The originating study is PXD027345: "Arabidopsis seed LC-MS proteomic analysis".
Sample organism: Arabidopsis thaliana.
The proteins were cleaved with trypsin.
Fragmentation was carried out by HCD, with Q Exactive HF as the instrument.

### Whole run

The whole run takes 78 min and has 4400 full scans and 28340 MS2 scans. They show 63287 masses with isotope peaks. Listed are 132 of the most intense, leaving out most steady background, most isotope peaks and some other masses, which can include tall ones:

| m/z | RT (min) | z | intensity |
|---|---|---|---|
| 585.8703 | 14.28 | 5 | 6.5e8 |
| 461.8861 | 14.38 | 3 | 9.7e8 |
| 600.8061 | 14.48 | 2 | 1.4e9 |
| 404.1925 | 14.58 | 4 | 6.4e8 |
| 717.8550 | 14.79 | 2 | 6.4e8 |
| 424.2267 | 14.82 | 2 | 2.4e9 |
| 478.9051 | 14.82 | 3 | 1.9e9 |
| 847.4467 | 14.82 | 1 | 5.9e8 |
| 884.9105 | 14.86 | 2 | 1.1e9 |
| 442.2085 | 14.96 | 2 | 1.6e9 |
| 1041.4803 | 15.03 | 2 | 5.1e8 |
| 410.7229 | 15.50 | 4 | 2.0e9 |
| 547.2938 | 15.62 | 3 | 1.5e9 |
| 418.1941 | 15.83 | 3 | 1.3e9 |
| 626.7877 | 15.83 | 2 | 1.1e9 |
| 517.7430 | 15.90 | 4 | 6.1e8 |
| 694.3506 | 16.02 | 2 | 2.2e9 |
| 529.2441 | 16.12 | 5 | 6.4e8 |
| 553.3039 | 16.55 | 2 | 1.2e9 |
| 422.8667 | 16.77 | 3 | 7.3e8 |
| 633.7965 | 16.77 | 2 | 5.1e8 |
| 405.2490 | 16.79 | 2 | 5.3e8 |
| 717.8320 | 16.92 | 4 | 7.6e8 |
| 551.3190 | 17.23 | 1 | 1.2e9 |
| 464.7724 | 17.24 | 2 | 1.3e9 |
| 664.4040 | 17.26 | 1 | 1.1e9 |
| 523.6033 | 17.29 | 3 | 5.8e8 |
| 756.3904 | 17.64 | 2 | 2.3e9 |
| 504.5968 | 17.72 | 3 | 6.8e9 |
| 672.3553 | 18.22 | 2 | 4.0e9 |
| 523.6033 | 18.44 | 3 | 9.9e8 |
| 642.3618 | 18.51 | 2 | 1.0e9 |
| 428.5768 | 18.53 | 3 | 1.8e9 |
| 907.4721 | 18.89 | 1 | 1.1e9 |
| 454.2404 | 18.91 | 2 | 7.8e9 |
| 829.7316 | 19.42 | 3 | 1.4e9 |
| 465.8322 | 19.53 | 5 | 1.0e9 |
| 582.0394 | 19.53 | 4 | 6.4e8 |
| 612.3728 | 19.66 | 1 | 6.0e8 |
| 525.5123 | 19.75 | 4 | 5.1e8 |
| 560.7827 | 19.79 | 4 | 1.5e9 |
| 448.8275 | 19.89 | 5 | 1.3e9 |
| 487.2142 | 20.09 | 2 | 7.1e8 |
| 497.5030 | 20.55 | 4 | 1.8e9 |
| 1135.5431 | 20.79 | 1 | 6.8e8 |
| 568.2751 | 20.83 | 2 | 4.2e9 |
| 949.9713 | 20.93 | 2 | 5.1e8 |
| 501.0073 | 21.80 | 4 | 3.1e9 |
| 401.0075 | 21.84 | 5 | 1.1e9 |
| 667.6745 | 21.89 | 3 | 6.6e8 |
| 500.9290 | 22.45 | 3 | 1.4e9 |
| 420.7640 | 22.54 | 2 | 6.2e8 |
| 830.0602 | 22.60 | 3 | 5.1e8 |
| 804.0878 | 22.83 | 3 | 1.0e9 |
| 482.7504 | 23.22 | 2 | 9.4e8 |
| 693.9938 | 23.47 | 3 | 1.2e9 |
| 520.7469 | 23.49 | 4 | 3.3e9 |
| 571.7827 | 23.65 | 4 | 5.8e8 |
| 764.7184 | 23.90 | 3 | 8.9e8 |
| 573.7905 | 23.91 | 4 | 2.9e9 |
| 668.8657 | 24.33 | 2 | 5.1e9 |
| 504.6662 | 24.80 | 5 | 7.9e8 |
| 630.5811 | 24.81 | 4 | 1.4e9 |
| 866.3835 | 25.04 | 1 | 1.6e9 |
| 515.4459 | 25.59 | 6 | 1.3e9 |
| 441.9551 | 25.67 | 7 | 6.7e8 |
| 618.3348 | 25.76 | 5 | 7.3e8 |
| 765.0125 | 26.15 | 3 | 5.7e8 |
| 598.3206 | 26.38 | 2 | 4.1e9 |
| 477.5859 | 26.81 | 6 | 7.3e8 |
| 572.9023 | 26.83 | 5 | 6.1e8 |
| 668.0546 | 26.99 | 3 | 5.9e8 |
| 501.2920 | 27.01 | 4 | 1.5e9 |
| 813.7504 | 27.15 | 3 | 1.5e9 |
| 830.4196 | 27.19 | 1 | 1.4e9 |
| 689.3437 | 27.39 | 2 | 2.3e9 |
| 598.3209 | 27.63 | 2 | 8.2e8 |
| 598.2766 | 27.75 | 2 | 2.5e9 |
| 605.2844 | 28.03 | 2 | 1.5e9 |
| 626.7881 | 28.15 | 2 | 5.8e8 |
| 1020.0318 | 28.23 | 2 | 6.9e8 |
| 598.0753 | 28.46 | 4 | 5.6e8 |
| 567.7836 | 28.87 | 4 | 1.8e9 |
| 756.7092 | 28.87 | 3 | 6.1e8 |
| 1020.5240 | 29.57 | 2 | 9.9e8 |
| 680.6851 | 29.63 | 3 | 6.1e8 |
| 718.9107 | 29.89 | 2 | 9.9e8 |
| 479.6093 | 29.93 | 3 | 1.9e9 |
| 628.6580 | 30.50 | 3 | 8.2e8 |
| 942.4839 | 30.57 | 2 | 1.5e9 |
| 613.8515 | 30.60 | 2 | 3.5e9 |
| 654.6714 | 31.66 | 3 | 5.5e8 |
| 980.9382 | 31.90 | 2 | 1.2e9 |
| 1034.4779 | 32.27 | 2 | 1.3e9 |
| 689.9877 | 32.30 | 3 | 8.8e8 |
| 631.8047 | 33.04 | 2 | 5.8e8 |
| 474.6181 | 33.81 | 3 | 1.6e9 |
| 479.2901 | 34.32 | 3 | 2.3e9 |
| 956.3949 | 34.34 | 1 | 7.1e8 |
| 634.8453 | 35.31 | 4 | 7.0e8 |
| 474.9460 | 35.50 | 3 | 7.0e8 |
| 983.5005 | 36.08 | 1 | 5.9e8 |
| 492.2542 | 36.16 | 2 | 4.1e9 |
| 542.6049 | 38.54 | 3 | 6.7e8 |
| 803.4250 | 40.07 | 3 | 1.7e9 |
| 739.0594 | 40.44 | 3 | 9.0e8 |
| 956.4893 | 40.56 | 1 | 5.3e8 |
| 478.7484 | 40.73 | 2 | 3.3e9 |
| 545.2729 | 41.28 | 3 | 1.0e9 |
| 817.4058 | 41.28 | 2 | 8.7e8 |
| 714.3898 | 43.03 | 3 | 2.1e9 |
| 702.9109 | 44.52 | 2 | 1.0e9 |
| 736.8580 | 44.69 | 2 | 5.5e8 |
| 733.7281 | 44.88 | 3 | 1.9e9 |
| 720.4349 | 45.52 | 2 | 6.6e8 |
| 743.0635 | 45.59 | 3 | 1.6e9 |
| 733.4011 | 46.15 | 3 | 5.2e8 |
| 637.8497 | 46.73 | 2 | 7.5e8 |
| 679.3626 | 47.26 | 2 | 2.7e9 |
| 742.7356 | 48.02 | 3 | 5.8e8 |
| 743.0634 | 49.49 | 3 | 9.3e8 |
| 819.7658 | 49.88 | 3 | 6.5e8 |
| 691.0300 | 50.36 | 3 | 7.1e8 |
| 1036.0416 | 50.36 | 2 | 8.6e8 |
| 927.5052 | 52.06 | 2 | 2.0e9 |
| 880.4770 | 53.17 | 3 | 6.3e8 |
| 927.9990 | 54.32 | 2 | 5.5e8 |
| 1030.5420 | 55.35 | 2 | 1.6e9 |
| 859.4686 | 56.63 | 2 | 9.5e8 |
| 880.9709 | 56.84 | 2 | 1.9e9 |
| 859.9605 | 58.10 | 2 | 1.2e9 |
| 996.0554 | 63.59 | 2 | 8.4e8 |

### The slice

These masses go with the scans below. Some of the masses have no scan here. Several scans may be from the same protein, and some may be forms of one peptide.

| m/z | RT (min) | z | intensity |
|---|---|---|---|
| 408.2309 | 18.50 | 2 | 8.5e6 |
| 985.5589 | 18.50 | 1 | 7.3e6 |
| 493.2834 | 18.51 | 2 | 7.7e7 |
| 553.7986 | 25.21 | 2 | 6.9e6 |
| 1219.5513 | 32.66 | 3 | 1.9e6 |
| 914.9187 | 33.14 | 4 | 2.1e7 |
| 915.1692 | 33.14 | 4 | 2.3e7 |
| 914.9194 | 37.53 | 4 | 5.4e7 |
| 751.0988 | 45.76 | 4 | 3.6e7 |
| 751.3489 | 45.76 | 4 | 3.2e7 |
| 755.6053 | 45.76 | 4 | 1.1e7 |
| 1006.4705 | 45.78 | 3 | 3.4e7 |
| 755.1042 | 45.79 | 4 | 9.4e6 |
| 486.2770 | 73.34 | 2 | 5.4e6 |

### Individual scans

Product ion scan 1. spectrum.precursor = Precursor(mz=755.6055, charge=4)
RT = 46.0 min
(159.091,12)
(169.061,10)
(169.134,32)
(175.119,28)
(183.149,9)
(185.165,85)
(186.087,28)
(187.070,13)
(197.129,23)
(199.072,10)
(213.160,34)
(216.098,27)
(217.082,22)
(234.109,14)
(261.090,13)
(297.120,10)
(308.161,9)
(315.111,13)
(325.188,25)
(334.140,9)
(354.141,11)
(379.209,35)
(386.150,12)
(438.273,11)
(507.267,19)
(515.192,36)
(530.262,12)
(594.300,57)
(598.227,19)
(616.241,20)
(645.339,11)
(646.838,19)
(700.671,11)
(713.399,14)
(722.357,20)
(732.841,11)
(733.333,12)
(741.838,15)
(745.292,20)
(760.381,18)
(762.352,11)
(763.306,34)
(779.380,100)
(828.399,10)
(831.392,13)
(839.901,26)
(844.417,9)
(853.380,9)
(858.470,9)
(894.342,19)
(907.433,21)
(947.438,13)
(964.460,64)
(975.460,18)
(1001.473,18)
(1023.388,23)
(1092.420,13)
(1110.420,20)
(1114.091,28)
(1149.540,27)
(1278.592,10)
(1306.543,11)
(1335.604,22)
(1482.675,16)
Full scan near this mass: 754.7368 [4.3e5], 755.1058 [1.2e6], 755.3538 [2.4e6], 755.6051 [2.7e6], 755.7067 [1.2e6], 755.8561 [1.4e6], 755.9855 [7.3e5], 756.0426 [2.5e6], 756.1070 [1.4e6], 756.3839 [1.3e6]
Interpretation: VIPGC[Carbamidomethyl]AETFM[Oxidation]ESPVFGEGQGQGQSQGFR selected as M+3
Match probability: 0.98
Also possible: none
From: 12S seed storage protein CRB (CRB, P15456)
Identified fragments:
(159.091,12) ?
(169.061,10) internal GE-H2O
(169.134,32) internal PV-CO
(175.119,28) y1+
(183.149,9) ?
(185.165,85) a2+
(186.087,28) internal GQ
(187.070,13) internal GE
(197.129,23) internal PV
(199.072,10) internal ES-H2O
(213.160,34) b2+
(216.098,27) internal QS
(217.082,22) internal ES
(234.109,14) ?
(261.090,13) ?
(297.120,10) ?
(308.161,9) ?
(315.111,13) internal PGC[Carbamidomethyl]
(325.188,25) ?
(334.140,9) internal FGE
(354.141,11) ?
(379.209,35) y3+
(386.150,12) internal PGC[Carbamidomethyl]A
(438.273,11) ?
(507.267,19) y4+
(515.192,36) internal PGC[Carbamidomethyl]AE
(530.262,12) internal PVFGE
(594.300,57) y5+
(598.227,19) ?
(616.241,20) internal PGC[Carbamidomethyl]AET
(645.339,11) ?
(646.838,19) ?
(700.671,11) ?
(713.399,14) ?
(722.357,20) y6+
(732.841,11) y14-H2O++
(733.333,12) y14-NH3++
(741.838,15) y14++
(745.292,20) ?
(760.381,18) ?
(762.352,11) y7-NH3+
(763.306,34) ?
(779.380,100) y7+
(828.399,10) b8+
(831.392,13) y16-NH3++
(839.901,26) y16++
(844.417,9) ?
(853.380,9) ?
(858.470,9) ?
(894.342,19) ?
(907.433,21) y8+
(947.438,13) y9-NH3+
(964.460,64) y9+
(975.460,18) b9+
(1001.473,18) ?
(1023.388,23) ?
(1092.420,13) ?
(1110.420,20) ?
(1114.091,28) ?
(1149.540,27) y11+
(1278.592,10) y12+
(1306.543,11) ?
(1335.604,22) y13+
(1482.675,16) y14+

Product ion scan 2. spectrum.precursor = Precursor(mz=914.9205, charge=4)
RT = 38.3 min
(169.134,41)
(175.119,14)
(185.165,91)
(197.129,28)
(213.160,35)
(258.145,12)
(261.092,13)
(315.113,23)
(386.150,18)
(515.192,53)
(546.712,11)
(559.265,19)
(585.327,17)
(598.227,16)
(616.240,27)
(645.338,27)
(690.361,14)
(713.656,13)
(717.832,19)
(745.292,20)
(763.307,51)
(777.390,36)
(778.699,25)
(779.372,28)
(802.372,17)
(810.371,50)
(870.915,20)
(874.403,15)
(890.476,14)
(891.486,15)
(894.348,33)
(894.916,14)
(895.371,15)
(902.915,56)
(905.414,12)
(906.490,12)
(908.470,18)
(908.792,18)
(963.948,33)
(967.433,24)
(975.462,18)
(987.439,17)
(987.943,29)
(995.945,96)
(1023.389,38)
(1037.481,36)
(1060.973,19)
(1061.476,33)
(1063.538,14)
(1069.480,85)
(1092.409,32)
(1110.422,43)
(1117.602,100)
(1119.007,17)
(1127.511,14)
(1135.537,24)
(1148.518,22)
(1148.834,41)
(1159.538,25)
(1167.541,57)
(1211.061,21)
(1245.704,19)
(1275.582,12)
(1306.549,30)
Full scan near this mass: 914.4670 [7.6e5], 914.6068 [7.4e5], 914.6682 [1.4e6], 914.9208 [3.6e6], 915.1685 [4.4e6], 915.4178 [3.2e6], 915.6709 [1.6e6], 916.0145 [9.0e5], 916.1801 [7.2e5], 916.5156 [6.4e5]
Interpretation: VIPGC[Carbamidomethyl]AETFMESPVFGEGQGQGQSQGFRDM[Oxidation]HQK selected as M+1
Match probability: 0.90
Also possible: none
From: 12S seed storage protein CRB (CRB, P15456)
Identified fragments:
(169.134,41) ?
(175.119,14) ?
(185.165,91) a2+
(197.129,28) ?
(213.160,35) b2+
(258.145,12) y2-NH3+
(261.092,13) ?
(315.113,23) internal PGC[Carbamidomethyl]
(386.150,18) internal PGC[Carbamidomethyl]A
(515.192,53) internal PGC[Carbamidomethyl]AE
(546.712,11) ?
(559.265,19) y4+
(585.327,17) ?
(598.227,16) ?
(616.240,27) internal PGC[Carbamidomethyl]AET
(645.338,27) ?
(690.361,14) ?
(713.656,13) ?
(717.832,19) y12++
(745.292,20) ?
(763.307,51) ?
(777.390,36) ?
(778.699,25) y21+++
(779.372,28) ?
(802.372,17) ?
(810.371,50) y14++
(870.915,20) y16-CH4SO++
(874.403,15) y15++
(890.476,14) ?
(891.486,15) ?
(894.348,33) ?
(894.916,14) ?
(895.371,15) ?
(902.915,56) y16++
(905.414,12) ?
(906.490,12) ?
(908.470,18) ?
(908.792,18) ?
(963.948,33) y18-CH4SO++
(967.433,24) y17++
(975.462,18) b9+
(987.439,17) y18-NH3++
(987.943,29) y18-NH3++ 13C
(995.945,96) y18++
(1023.389,38) ?
(1037.481,36) y19-CH4SO++
(1060.973,19) y19-NH3++
(1061.476,33) y19-NH3++ 13C
(1063.538,14) ?
(1069.480,85) y19++
(1092.409,32) ?
(1110.422,43) ?
(1117.602,100) ?
(1119.007,17) y20++
(1127.511,14) ?
(1135.537,24) y21-CH4SO++
(1148.518,22) ?
(1148.834,41) ?
(1159.538,25) ?
(1167.541,57) y21++
(1211.061,21) y22++
(1245.704,19) ?
(1275.582,12) y23++
(1306.549,30) ?

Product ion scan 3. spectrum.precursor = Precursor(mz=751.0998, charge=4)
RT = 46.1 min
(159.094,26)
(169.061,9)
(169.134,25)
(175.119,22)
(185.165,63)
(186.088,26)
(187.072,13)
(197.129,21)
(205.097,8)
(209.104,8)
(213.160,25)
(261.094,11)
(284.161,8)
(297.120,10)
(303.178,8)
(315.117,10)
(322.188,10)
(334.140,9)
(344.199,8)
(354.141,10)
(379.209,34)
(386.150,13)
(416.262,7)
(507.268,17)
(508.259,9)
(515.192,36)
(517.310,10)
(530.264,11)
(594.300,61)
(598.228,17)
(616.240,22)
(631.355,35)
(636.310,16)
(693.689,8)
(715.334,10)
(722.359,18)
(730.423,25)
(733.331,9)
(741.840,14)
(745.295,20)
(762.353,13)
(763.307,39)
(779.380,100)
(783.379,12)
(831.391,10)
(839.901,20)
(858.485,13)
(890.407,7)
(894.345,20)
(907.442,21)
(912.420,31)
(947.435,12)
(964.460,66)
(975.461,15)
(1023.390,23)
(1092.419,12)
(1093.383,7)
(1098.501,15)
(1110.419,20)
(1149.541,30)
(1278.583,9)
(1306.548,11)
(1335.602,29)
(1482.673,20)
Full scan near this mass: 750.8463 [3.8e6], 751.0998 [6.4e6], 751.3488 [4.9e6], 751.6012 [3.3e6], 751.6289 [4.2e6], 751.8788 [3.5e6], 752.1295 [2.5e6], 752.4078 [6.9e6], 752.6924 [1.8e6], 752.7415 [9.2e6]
Interpretation: VIPGC[Carbamidomethyl]AETFMESPVFGEGQGQGQSQGFR selected as M+1
Match probability: 0.99
Also possible: none
From: 12S seed storage protein CRB (CRB, P15456)
Identified fragments:
(159.094,26) ?
(169.061,9) internal GE-H2O
(169.134,25) internal PV-CO
(175.119,22) y1+
(185.165,63) a2+
(186.088,26) internal GQ
(187.072,13) internal GE
(197.129,21) internal PV
(205.097,8) internal FG
(209.104,8) ?
(213.160,25) b2+
(261.094,11) ?
(284.161,8) internal SPV
(297.120,10) ?
(303.178,8) ?
(315.117,10) ?
(322.188,10) y2+
(334.140,9) internal FGE
(344.199,8) internal PVF
(354.141,10) ?
(379.209,34) y3+
(386.150,13) internal PGC[Carbamidomethyl]A
(416.262,7) ?
(507.268,17) y4+
(508.259,9) ?
(515.192,36) internal PGC[Carbamidomethyl]AE
(517.310,10) ?
(530.264,11) internal PVFGE
(594.300,61) y5+
(598.228,17) ?
(616.240,22) internal PGC[Carbamidomethyl]AET
(631.355,35) ?
(636.310,16) ?
(693.689,8) ?
(715.334,10) ?
(722.359,18) y6+
(730.423,25) ?
(733.331,9) y14-NH3++
(741.840,14) y14++
(745.295,20) ?
(762.353,13) y7-NH3+
(763.307,39) ?
(779.380,100) y7+
(783.379,12) ?
(831.391,10) y16-NH3++
(839.901,20) y16++
(858.485,13) ?
(890.407,7) y8-NH3+
(894.345,20) ?
(907.442,21) y8+
(912.420,31) ?
(947.435,12) y9-NH3+
(964.460,66) y9+
(975.461,15) b9+
(1023.390,23) ?
(1092.419,12) ?
(1093.383,7) ?
(1098.501,15) ?
(1110.419,20) ?
(1149.541,30) y11+
(1278.583,9) y12+
(1306.548,11) ?
(1335.602,29) y13+
(1482.673,20) y14+

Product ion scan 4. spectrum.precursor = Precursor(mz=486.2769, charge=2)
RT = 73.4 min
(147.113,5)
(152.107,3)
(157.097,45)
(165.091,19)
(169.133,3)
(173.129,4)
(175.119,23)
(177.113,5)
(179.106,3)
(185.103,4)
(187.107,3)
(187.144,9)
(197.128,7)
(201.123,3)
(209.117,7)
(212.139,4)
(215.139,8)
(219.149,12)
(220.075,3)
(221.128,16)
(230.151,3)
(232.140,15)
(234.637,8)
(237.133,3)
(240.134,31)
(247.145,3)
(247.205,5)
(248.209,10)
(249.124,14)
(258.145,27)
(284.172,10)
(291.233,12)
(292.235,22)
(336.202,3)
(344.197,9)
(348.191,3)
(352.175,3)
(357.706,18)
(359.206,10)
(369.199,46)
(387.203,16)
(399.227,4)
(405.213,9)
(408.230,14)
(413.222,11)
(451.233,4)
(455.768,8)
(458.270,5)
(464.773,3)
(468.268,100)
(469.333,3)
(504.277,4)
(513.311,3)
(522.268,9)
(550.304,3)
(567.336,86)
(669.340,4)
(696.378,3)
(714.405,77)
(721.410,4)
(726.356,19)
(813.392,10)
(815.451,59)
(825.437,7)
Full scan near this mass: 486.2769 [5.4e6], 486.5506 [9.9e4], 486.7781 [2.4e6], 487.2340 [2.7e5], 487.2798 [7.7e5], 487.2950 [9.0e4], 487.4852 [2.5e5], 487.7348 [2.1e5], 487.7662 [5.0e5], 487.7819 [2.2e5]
Interpretation: [Carbamyl]-LTFVVHGR
Match probability: 0.90
Also possible: none
From: 12S seed storage protein CRB (CRB, P15456)
Identified fragments:
(147.113,5) ?
(152.107,3) ?
(157.097,45) b1+
(165.091,19) ?
(169.133,3) ?
(173.129,4) ?
(175.119,23) y1+
(177.113,5) ?
(179.106,3) ?
(185.103,4) ?
(187.107,3) ?
(187.144,9) ?
(197.128,7) ?
(201.123,3) ?
(209.117,7) ?
(212.139,4) ?
(215.139,8) ?
(219.149,12) internal FV-CO
(220.075,3) ?
(221.128,16) internal TF-CO
(230.151,3) a2+
(232.140,15) y2+
(234.637,8) y4++
(237.133,3) internal VH
(240.134,31) b2-H2O+
(247.145,3) internal FV
(247.205,5) ?
(248.209,10) ?
(249.124,14) internal TF
(258.145,27) b2+
(284.172,10) y5++
(291.233,12) ?
(292.235,22) ?
(336.202,3) internal VVH
(344.197,9) ?
(348.191,3) internal TFV
(352.175,3) y3-NH3+
(357.706,18) y6++
(359.206,10) ?
(369.199,46) y3+
(387.203,16) b3-H2O+
(399.227,4) y7-H2O++
(405.213,9) b3+
(408.230,14) y7++
(413.222,11) ?
(451.233,4) ?
(455.768,8) ?
(458.270,5) ?
(464.773,3) ?
(468.268,100) y4+
(469.333,3) ?
(504.277,4) b4+
(513.311,3) ?
(522.268,9) ?
(550.304,3) y5-NH3+
(567.336,86) y5+
(669.340,4) ?
(696.378,3) ?
(714.405,77) y6+
(721.410,4) ?
(726.356,19) ?
(813.392,10) ?
(815.451,59) y7+
(825.437,7) ?

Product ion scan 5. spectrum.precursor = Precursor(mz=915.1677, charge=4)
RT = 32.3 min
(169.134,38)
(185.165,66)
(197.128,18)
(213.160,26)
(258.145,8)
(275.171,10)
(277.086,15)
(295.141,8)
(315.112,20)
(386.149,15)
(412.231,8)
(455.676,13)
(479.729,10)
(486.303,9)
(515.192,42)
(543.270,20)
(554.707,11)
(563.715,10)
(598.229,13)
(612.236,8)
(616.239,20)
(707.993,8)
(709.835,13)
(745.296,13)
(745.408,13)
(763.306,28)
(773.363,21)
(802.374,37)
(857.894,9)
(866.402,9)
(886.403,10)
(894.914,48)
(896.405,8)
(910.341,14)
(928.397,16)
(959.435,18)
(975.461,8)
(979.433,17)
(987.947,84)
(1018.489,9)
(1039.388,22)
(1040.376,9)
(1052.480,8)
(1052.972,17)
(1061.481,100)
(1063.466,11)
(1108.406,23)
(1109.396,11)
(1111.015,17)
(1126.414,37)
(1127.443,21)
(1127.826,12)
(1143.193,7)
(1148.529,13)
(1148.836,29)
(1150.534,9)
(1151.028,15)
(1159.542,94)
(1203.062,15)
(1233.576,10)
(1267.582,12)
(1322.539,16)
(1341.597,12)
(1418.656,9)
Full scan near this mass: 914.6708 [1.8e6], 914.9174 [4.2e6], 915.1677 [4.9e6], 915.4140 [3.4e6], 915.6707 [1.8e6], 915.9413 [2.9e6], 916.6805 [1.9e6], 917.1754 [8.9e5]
Interpretation: VIPGC[Carbamidomethyl]AETFM[Oxidation]ESPVFGEGQGQGQSQGFRDMHQK selected as M+2
Match probability: 0.90
Also possible: VIP[Oxidation]GC[Carbamidomethyl]AETFMESPVFGEGQGQGQSQGFRDMHQK selected as M+2 (prob. 0.05)
Too few site-determining ions to place the modification firmly.
From: 12S seed storage protein CRB (CRB, P15456)
Identified fragments (top candidate):
(169.134,38) internal PV-CO
(185.165,66) a2+
(197.128,18) internal PV
(213.160,26) b2+
(258.145,8) y2-NH3+
(275.171,10) y2+
(277.086,15) internal M[Oxidation]E
(295.141,8) ?
(315.112,20) internal PGC[Carbamidomethyl]
(386.149,15) internal PGC[Carbamidomethyl]A
(412.231,8) y3+
(455.676,13) ?
(479.729,10) ?
(486.303,9) ?
(515.192,42) internal PGC[Carbamidomethyl]AE
(543.270,20) y4+
(554.707,11) ?
(563.715,10) ?
(598.229,13) ?
(612.236,8) ?
(616.239,20) internal PGC[Carbamidomethyl]AET
(707.993,8) y19+++
(709.835,13) y12++
(745.296,13) ?
(745.408,13) ?
(763.306,28) ?
(773.363,21) y21+++
(802.374,37) y14++
(857.894,9) y15-NH3++
(866.402,9) y15++
(886.403,10) y16-NH3++
(894.914,48) y16++
(896.405,8) ?
(910.341,14) ?
(928.397,16) ?
(959.435,18) y17++
(975.461,8) b9+
(979.433,17) y18-NH3++
(987.947,84) y18++
(1018.489,9) y8+
(1039.388,22) ?
(1040.376,9) ?
(1052.480,8) y19-H2O++
(1052.972,17) y19-NH3++
(1061.481,100) y19++
(1063.466,11) ?
(1108.406,23) ?
(1109.396,11) ?
(1111.015,17) y20++
(1126.414,37) ?
(1127.443,21) ?
(1127.826,12) b31+++
(1143.193,7) ?
(1148.529,13) ?
(1148.836,29) ?
(1150.534,9) y21-H2O++
(1151.028,15) y21-NH3++
(1159.542,94) y21++
(1203.062,15) y22++
(1233.576,10) y10+
(1267.582,12) y23++
(1322.539,16) ?
(1341.597,12) ?
(1418.656,9) y12+

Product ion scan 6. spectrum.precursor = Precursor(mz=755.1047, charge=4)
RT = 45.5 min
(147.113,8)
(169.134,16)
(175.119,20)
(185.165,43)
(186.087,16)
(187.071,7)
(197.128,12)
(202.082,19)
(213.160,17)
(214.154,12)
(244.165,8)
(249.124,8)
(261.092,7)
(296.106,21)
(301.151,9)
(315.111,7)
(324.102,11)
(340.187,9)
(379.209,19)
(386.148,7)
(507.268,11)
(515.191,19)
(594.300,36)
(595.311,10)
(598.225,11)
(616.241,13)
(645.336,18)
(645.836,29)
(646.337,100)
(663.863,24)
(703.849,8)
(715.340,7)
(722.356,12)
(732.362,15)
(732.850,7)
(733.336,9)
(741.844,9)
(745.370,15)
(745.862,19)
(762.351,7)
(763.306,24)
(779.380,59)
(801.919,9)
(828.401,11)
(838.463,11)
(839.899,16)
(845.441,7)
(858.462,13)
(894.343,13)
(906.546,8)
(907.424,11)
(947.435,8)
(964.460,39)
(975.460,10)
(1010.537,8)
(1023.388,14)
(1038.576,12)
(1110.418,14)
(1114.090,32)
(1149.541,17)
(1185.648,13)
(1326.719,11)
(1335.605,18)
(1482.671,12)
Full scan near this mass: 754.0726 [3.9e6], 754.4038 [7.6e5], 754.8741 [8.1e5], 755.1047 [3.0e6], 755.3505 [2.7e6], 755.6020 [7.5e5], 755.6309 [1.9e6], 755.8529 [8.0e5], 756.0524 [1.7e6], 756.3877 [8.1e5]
Interpretation: VIPGC[Carbamidomethyl]AETFM[Oxidation]ESPVFGEGQGQGQSQGFR selected as M+1
Match probability: 0.90
Also possible: none
From: 12S seed storage protein CRB (CRB, P15456)
Identified fragments:
(147.113,8) ?
(169.134,16) ?
(175.119,20) y1+
(185.165,43) a2+
(186.087,16) ?
(187.071,7) ?
(197.128,12) ?
(202.082,19) ?
(213.160,17) b2+
(214.154,12) ?
(244.165,8) ?
(249.124,8) ?
(261.092,7) ?
(296.106,21) ?
(301.151,9) ?
(315.111,7) internal PGC[Carbamidomethyl]
(324.102,11) ?
(340.187,9) ?
(379.209,19) y3+
(386.148,7) internal PGC[Carbamidomethyl]A
(507.268,11) y4+
(515.191,19) internal PGC[Carbamidomethyl]AE
(594.300,36) y5+
(595.311,10) ?
(598.225,11) ?
(616.241,13) internal PGC[Carbamidomethyl]AET
(645.336,18) ?
(645.836,29) ?
(646.337,100) ?
(663.863,24) ?
(703.849,8) ?
(715.340,7) ?
(722.356,12) y6+
(732.362,15) ?
(732.850,7) ?
(733.336,9) ?
(741.844,9) y14++
(745.370,15) ?
(745.862,19) ?
(762.351,7) y7-NH3+
(763.306,24) ?
(779.380,59) y7+
(801.919,9) ?
(828.401,11) ?
(838.463,11) ?
(839.899,16) y16++
(845.441,7) ?
(858.462,13) ?
(894.343,13) ?
(906.546,8) ?
(907.424,11) ?
(947.435,8) y9-NH3+
(964.460,39) y9+
(975.460,10) b9+
(1010.537,8) ?
(1023.388,14) ?
(1038.576,12) ?
(1110.418,14) ?
(1114.090,32) ?
(1149.541,17) y11+
(1185.648,13) ?
(1326.719,11) ?
(1335.605,18) y13+
(1482.671,12) y14+

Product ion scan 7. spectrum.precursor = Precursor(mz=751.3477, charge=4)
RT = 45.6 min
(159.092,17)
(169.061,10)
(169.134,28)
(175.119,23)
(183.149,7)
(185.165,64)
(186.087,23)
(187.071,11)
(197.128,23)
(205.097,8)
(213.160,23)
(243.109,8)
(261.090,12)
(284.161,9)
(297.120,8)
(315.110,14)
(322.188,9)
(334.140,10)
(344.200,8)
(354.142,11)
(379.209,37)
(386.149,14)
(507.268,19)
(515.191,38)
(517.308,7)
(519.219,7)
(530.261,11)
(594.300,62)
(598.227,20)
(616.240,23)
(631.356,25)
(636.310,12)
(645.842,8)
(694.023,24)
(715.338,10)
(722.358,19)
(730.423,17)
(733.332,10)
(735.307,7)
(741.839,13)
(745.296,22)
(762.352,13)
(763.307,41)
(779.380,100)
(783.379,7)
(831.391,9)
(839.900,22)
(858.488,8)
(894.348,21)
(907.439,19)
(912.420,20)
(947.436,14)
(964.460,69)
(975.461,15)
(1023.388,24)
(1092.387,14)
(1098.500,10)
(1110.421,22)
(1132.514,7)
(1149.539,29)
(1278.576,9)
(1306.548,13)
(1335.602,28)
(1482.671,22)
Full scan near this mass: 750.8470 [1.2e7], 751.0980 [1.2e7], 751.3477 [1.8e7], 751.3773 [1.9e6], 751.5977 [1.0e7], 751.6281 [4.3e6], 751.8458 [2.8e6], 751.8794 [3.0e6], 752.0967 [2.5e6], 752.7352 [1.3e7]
Interpretation: VIPGC[Carbamidomethyl]AETFMESPVFGEGQGQGQSQGFR selected as M+2
Match probability: 0.99
Also possible: none
From: 12S seed storage protein CRB (CRB, P15456)
Identified fragments:
(159.092,17) ?
(169.061,10) internal GE-H2O
(169.134,28) internal PV-CO
(175.119,23) y1+
(183.149,7) ?
(185.165,64) a2+
(186.087,23) internal GQ
(187.071,11) internal GE
(197.128,23) internal PV
(205.097,8) internal FG
(213.160,23) b2+
(243.109,8) internal GQG
(261.090,12) internal ME
(284.161,9) internal SPV
(297.120,8) ?
(315.110,14) internal PGC[Carbamidomethyl]
(322.188,9) y2+
(334.140,10) internal FGE
(344.200,8) internal PVF
(354.142,11) ?
(379.209,37) y3+
(386.149,14) internal PGC[Carbamidomethyl]A
(507.268,19) y4+
(515.191,38) internal PGC[Carbamidomethyl]AE
(517.308,7) ?
(519.219,7) ?
(530.261,11) internal PVFGE
(594.300,62) y5+
(598.227,20) ?
(616.240,23) internal PGC[Carbamidomethyl]AET
(631.356,25) ?
(636.310,12) ?
(645.842,8) ?
(694.023,24) ?
(715.338,10) ?
(722.358,19) y6+
(730.423,17) ?
(733.332,10) y14-NH3++
(735.307,7) ?
(741.839,13) y14++
(745.296,22) ?
(762.352,13) y7-NH3+
(763.307,41) ?
(779.380,100) y7+
(783.379,7) ?
(831.391,9) y16-NH3++
(839.900,22) y16++
(858.488,8) ?
(894.348,21) ?
(907.439,19) y8+
(912.420,20) ?
(947.436,14) y9-NH3+
(964.460,69) y9+
(975.461,15) b9+
(1023.388,24) ?
(1092.387,14) ?
(1098.500,10) ?
(1110.421,22) ?
(1132.514,7) y11-NH3+
(1149.539,29) y11+
(1278.576,9) y12+
(1306.548,13) ?
(1335.602,28) y13+
(1482.671,22) y14+

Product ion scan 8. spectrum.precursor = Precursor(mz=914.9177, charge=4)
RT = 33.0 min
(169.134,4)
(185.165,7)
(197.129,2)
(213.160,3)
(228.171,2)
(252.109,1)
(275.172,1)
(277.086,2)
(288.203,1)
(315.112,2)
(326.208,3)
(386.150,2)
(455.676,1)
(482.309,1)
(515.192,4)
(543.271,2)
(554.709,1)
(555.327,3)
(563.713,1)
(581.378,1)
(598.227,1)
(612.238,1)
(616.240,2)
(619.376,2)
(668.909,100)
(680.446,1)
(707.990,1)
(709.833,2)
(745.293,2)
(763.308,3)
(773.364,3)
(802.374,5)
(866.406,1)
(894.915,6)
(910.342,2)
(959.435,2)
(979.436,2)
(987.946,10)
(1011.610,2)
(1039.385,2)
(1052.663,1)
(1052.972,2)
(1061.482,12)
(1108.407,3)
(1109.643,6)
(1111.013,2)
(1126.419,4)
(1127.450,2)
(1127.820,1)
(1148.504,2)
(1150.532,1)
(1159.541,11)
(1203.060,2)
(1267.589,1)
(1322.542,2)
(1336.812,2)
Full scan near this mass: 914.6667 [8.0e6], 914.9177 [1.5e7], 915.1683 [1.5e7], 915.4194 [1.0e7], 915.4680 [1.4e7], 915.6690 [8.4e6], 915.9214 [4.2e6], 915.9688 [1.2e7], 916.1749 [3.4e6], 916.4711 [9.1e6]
Interpretation: VIPGC[Carbamidomethyl]AETFM[Oxidation]ESPVFGEGQGQGQSQGFRDMHQK selected as M+1
Match probability: 0.45
Also possible: VIP[Oxidation]GC[Carbamidomethyl]AETFMESPVFGEGQGQGQSQGFRDMHQK selected as M+1 (prob. 0.45)
Too few site-determining ions to place the modification firmly.
From: 12S seed storage protein CRB (CRB, P15456)
Identified fragments (top candidate):
(169.134,4) ?
(185.165,7) a2+
(197.129,2) ?
(213.160,3) b2+
(228.171,2) ?
(252.109,1) ?
(275.172,1) y2+
(277.086,2) ?
(288.203,1) ?
(315.112,2) internal PGC[Carbamidomethyl]
(326.208,3) ?
(386.150,2) internal PGC[Carbamidomethyl]A
(455.676,1) ?
(482.309,1) ?
(515.192,4) internal PGC[Carbamidomethyl]AE
(543.271,2) y4+
(554.709,1) ?
(555.327,3) ?
(563.713,1) ?
(581.378,1) ?
(598.227,1) ?
(612.238,1) ?
(616.240,2) internal PGC[Carbamidomethyl]AET
(619.376,2) ?
(668.909,100) ?
(680.446,1) ?
(707.990,1) y19+++
(709.833,2) y12++
(745.293,2) ?
(763.308,3) ?
(773.364,3) y21+++
(802.374,5) y14++
(866.406,1) y15++
(894.915,6) y16++
(910.342,2) ?
(959.435,2) y17++
(979.436,2) y18-NH3++
(987.946,10) y18++
(1011.610,2) ?
(1039.385,2) ?
(1052.663,1) ?
(1052.972,2) y19-NH3++
(1061.482,12) y19++
(1108.407,3) ?
(1109.643,6) ?
(1111.013,2) y20++
(1126.419,4) ?
(1127.450,2) ?
(1127.820,1) b31+++
(1148.504,2) y31+++
(1150.532,1) y21-H2O++
(1159.541,11) y21++
(1203.060,2) y22++
(1267.589,1) y23++
(1322.542,2) ?
(1336.812,2) ?

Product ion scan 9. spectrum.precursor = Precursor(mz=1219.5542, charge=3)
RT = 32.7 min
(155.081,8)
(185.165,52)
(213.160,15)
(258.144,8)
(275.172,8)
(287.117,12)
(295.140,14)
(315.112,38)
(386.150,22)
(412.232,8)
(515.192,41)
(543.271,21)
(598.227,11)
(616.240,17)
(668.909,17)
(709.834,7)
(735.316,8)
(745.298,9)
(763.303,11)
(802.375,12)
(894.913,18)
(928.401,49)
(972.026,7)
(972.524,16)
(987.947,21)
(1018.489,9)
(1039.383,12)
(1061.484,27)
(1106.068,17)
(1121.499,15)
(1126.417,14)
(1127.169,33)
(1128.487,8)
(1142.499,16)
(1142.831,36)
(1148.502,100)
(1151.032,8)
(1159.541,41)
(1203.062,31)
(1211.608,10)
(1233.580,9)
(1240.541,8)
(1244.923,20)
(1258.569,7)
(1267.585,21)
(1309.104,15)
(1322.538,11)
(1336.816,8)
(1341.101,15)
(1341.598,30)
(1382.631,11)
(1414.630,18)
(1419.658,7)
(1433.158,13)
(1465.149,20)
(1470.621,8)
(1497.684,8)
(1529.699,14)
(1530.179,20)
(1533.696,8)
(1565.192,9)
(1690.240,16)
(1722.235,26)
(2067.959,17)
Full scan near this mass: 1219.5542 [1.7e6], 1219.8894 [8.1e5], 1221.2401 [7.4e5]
Interpretation: VIPGC[Carbamidomethyl]AETFM[Oxidation]ESPVFGEGQGQGQSQGFRDMHQK selected as M+1
Match probability: 0.99
Also possible: none
From: 12S seed storage protein CRB (CRB, P15456)
Identified fragments:
(155.081,8) ?
(185.165,52) a2+
(213.160,15) b2+
(258.144,8) y2-NH3+
(275.172,8) y2+
(287.117,12) ?
(295.140,14) ?
(315.112,38) internal PGC[Carbamidomethyl]
(386.150,22) internal PGC[Carbamidomethyl]A
(412.232,8) y3+
(515.192,41) internal PGC[Carbamidomethyl]AE
(543.271,21) y4+
(598.227,11) ?
(616.240,17) internal PGC[Carbamidomethyl]AET
(668.909,17) ?
(709.834,7) y12++
(735.316,8) ?
(745.298,9) ?
(763.303,11) ?
(802.375,12) y14++
(894.913,18) y16++
(928.401,49) ?
(972.026,7) ?
(972.524,16) ?
(987.947,21) y18++
(1018.489,9) y8+
(1039.383,12) ?
(1061.484,27) y19++
(1106.068,17) ?
(1121.499,15) ?
(1126.417,14) ?
(1127.169,33) ?
(1128.487,8) ?
(1142.499,16) ?
(1142.831,36) ?
(1148.502,100) y31+++
(1151.032,8) y21-NH3++
(1159.541,41) y21++
(1203.062,31) y22++
(1211.608,10) ?
(1233.580,9) y10+
(1240.541,8) ?
(1244.923,20) ?
(1258.569,7) y23-H2O++
(1267.585,21) y23++
(1309.104,15) y24-CH4SO++
(1322.538,11) ?
(1336.816,8) ?
(1341.101,15) y24++
(1341.598,30) y24++ 13C
(1382.631,11) y25-CH4SO++
(1414.630,18) y25++
(1419.658,7) ?
(1433.158,13) y26-CH4SO++
(1465.149,20) y26++
(1470.621,8) ?
(1497.684,8) ?
(1529.699,14) ?
(1530.179,20) ?
(1533.696,8) ?
(1565.192,9) y28++
(1690.240,16) y31-CH4SO++
(1722.235,26) y31++
(2067.959,17) ?

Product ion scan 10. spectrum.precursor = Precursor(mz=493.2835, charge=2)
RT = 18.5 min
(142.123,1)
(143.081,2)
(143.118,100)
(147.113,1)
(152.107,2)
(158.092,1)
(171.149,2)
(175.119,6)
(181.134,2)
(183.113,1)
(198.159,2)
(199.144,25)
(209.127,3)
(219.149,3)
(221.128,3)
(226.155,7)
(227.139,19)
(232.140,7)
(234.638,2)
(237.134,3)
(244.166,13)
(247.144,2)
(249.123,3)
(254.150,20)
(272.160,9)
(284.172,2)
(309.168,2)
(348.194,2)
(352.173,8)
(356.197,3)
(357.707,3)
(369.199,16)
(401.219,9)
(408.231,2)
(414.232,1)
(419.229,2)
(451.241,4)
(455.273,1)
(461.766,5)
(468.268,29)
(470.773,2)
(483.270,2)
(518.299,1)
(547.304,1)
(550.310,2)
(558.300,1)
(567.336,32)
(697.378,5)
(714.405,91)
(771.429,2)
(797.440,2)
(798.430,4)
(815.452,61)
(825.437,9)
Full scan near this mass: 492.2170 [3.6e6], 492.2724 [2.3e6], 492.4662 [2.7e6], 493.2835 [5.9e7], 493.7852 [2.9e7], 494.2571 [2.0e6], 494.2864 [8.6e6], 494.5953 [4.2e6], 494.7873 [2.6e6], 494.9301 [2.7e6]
Against scan 4, this peptide measures about 14.01 Da heavier. The peaks in common include that scan's y4+, y4++, y5+, y5++, y6+, y6++, y7+ and y7++. Shifted by that mass: scan 4's b2+ to 272.160, b3+ to 419.229, b4+ to 518.299.
Interpretation: [Carbamidomethyl]-LTFVVHGR
Match probability: 0.90
Also possible: none
From: 12S seed storage protein CRB (CRB, P15456)
Identified fragments:
(142.123,1) ?
(143.081,2) ?
(143.118,100) a1+
(147.113,1) ?
(152.107,2) ?
(158.092,1) y1-NH3+
(171.149,2) internal VV-CO
(175.119,6) y1+
(181.134,2) ?
(183.113,1) ?
(198.159,2) ?
(199.144,25) internal VV
(209.127,3) ?
(219.149,3) internal FV-CO
(221.128,3) internal TF-CO
(226.155,7) ?
(227.139,19) ?
(232.140,7) y2+
(234.638,2) y4++
(237.134,3) internal VH
(244.166,13) a2+
(247.144,2) internal FV
(249.123,3) internal TF
(254.150,20) b2-H2O+
(272.160,9) b2+
(284.172,2) y5++
(309.168,2) ?
(348.194,2) internal TFV
(352.173,8) y3-NH3+
(356.197,3) ?
(357.707,3) y6++
(369.199,16) y3+
(401.219,9) b3-H2O+
(408.231,2) y7++
(414.232,1) ?
(419.229,2) b3+
(451.241,4) y4-NH3+
(455.273,1) ?
(461.766,5) ?
(468.268,29) y4+
(470.773,2) ?
(483.270,2) internal FVVH
(518.299,1) b4+
(547.304,1) ?
(550.310,2) y5-NH3+
(558.300,1) ?
(567.336,32) y5+
(697.378,5) y6-NH3+
(714.405,91) y6+
(771.429,2) ?
(797.440,2) y7-H2O+
(798.430,4) y7-NH3+
(815.452,61) y7+
(825.437,9) ?

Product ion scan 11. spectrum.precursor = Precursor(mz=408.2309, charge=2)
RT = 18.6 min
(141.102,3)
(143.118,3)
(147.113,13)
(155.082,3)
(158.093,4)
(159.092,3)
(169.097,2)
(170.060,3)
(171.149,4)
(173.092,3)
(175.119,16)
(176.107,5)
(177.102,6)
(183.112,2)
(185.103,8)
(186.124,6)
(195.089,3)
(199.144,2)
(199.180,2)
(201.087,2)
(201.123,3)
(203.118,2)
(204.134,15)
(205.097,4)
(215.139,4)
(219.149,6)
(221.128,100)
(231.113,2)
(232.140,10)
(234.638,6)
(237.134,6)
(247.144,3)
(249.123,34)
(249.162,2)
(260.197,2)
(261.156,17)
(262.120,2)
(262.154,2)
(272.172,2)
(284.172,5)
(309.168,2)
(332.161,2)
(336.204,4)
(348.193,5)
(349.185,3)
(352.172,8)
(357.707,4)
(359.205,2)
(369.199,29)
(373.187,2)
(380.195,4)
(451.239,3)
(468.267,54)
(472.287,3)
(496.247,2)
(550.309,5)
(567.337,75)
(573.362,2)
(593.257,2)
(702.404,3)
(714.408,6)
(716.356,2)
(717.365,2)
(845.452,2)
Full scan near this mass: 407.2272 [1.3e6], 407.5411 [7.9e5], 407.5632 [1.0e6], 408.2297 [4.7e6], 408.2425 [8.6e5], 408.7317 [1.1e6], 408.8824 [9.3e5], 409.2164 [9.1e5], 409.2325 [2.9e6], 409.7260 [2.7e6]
Against scan 10, the neutral mass is about 170.11 Da lighter. The two peak together, so the shorter may have broken off the longer in the ion source. Recurring here: scan 10's y2+, y3+, y4+, y4++, y5+, y5++, y6+ and y6++. Shifted by that mass: scan 10's b3+ to 249.123 (b2+ here), b4+ to 348.193 (b3+ here).
Interpretation: TFVVHGR
Match probability: 0.99
Also possible: none
From: 12S seed storage protein CRB (CRB, P15456)
Identified fragments:
(141.102,3) ?
(143.118,3) ?
(147.113,13) ?
(155.082,3) ?
(158.093,4) y1-NH3+
(159.092,3) ?
(169.097,2) ?
(170.060,3) ?
(171.149,4) internal VV-CO
(173.092,3) ?
(175.119,16) y1+
(176.107,5) ?
(177.102,6) ?
(183.112,2) ?
(185.103,8) ?
(186.124,6) ?
(195.089,3) internal HG
(199.144,2) internal VV
(199.180,2) ?
(201.087,2) ?
(201.123,3) ?
(203.118,2) ?
(204.134,15) ?
(205.097,4) ?
(215.139,4) ?
(219.149,6) internal FV-CO
(221.128,100) a2+
(231.113,2) b2-H2O+
(232.140,10) y2+
(234.638,6) y4++
(237.134,6) internal VH
(247.144,3) internal FV
(249.123,34) b2+
(249.162,2) ?
(260.197,2) ?
(261.156,17) ?
(262.120,2) ?
(262.154,2) ?
(272.172,2) ?
(284.172,5) y5++
(309.168,2) ?
(332.161,2) ?
(336.204,4) internal VVH
(348.193,5) b3+
(349.185,3) ?
(352.172,8) y3-NH3+
(357.707,4) y6++
(359.205,2) ?
(369.199,29) y3+
(373.187,2) ?
(380.195,4) ?
(451.239,3) y4-NH3+
(468.267,54) y4+
(472.287,3) ?
(496.247,2) ?
(550.309,5) y5-NH3+
(567.337,75) y5+
(573.362,2) ?
(593.257,2) ?
(702.404,3) ?
(714.408,6) y6+
(716.356,2) ?
(717.365,2) ?
(845.452,2) ?

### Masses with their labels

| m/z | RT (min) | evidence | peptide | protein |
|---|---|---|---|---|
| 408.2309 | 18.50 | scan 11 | TFVVHGR | CRB |
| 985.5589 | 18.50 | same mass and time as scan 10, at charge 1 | [Carbamidomethyl]-LTFVVHGR | CRB |
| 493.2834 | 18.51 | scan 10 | [Carbamidomethyl]-LTFVVHGR | CRB |
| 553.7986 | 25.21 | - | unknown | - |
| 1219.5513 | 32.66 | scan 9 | VIPGC[Carbamidomethyl]AETFM[Oxidation]ESPVFGEGQGQGQSQGFRDMHQK selected as M+1 | CRB |
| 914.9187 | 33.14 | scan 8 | VIPGC[Carbamidomethyl]AETFM[Oxidation]ESPVFGEGQGQGQSQGFRDMHQK selected as M+1 (site uncertain) | CRB |
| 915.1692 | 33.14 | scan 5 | VIPGC[Carbamidomethyl]AETFM[Oxidation]ESPVFGEGQGQGQSQGFRDMHQK selected as M+2 (site uncertain) | CRB |
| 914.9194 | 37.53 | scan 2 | VIPGC[Carbamidomethyl]AETFMESPVFGEGQGQGQSQGFRDM[Oxidation]HQK selected as M+1 | CRB |
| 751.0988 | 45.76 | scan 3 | VIPGC[Carbamidomethyl]AETFMESPVFGEGQGQGQSQGFR selected as M+1 | CRB |
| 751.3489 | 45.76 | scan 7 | VIPGC[Carbamidomethyl]AETFMESPVFGEGQGQGQSQGFR selected as M+2 | CRB |
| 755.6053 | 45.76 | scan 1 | VIPGC[Carbamidomethyl]AETFM[Oxidation]ESPVFGEGQGQGQSQGFR selected as M+3 | CRB |
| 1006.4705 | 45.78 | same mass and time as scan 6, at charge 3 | VIPGC[Carbamidomethyl]AETFM[Oxidation]ESPVFGEGQGQGQSQGFR selected as M+1 | CRB |
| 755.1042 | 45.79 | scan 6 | VIPGC[Carbamidomethyl]AETFM[Oxidation]ESPVFGEGQGQGQSQGFR selected as M+1 | CRB |
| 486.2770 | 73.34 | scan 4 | [Carbamyl]-LTFVVHGR | CRB |

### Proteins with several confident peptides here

- Scans 1, 2, 3, 4, 5, 6, 7, 8, 9, 10 and 11: 4 peptides of 12S seed storage protein CRB (CRB, P15456). These scans cover residues 89-96 and 102-134 of its 455 residues.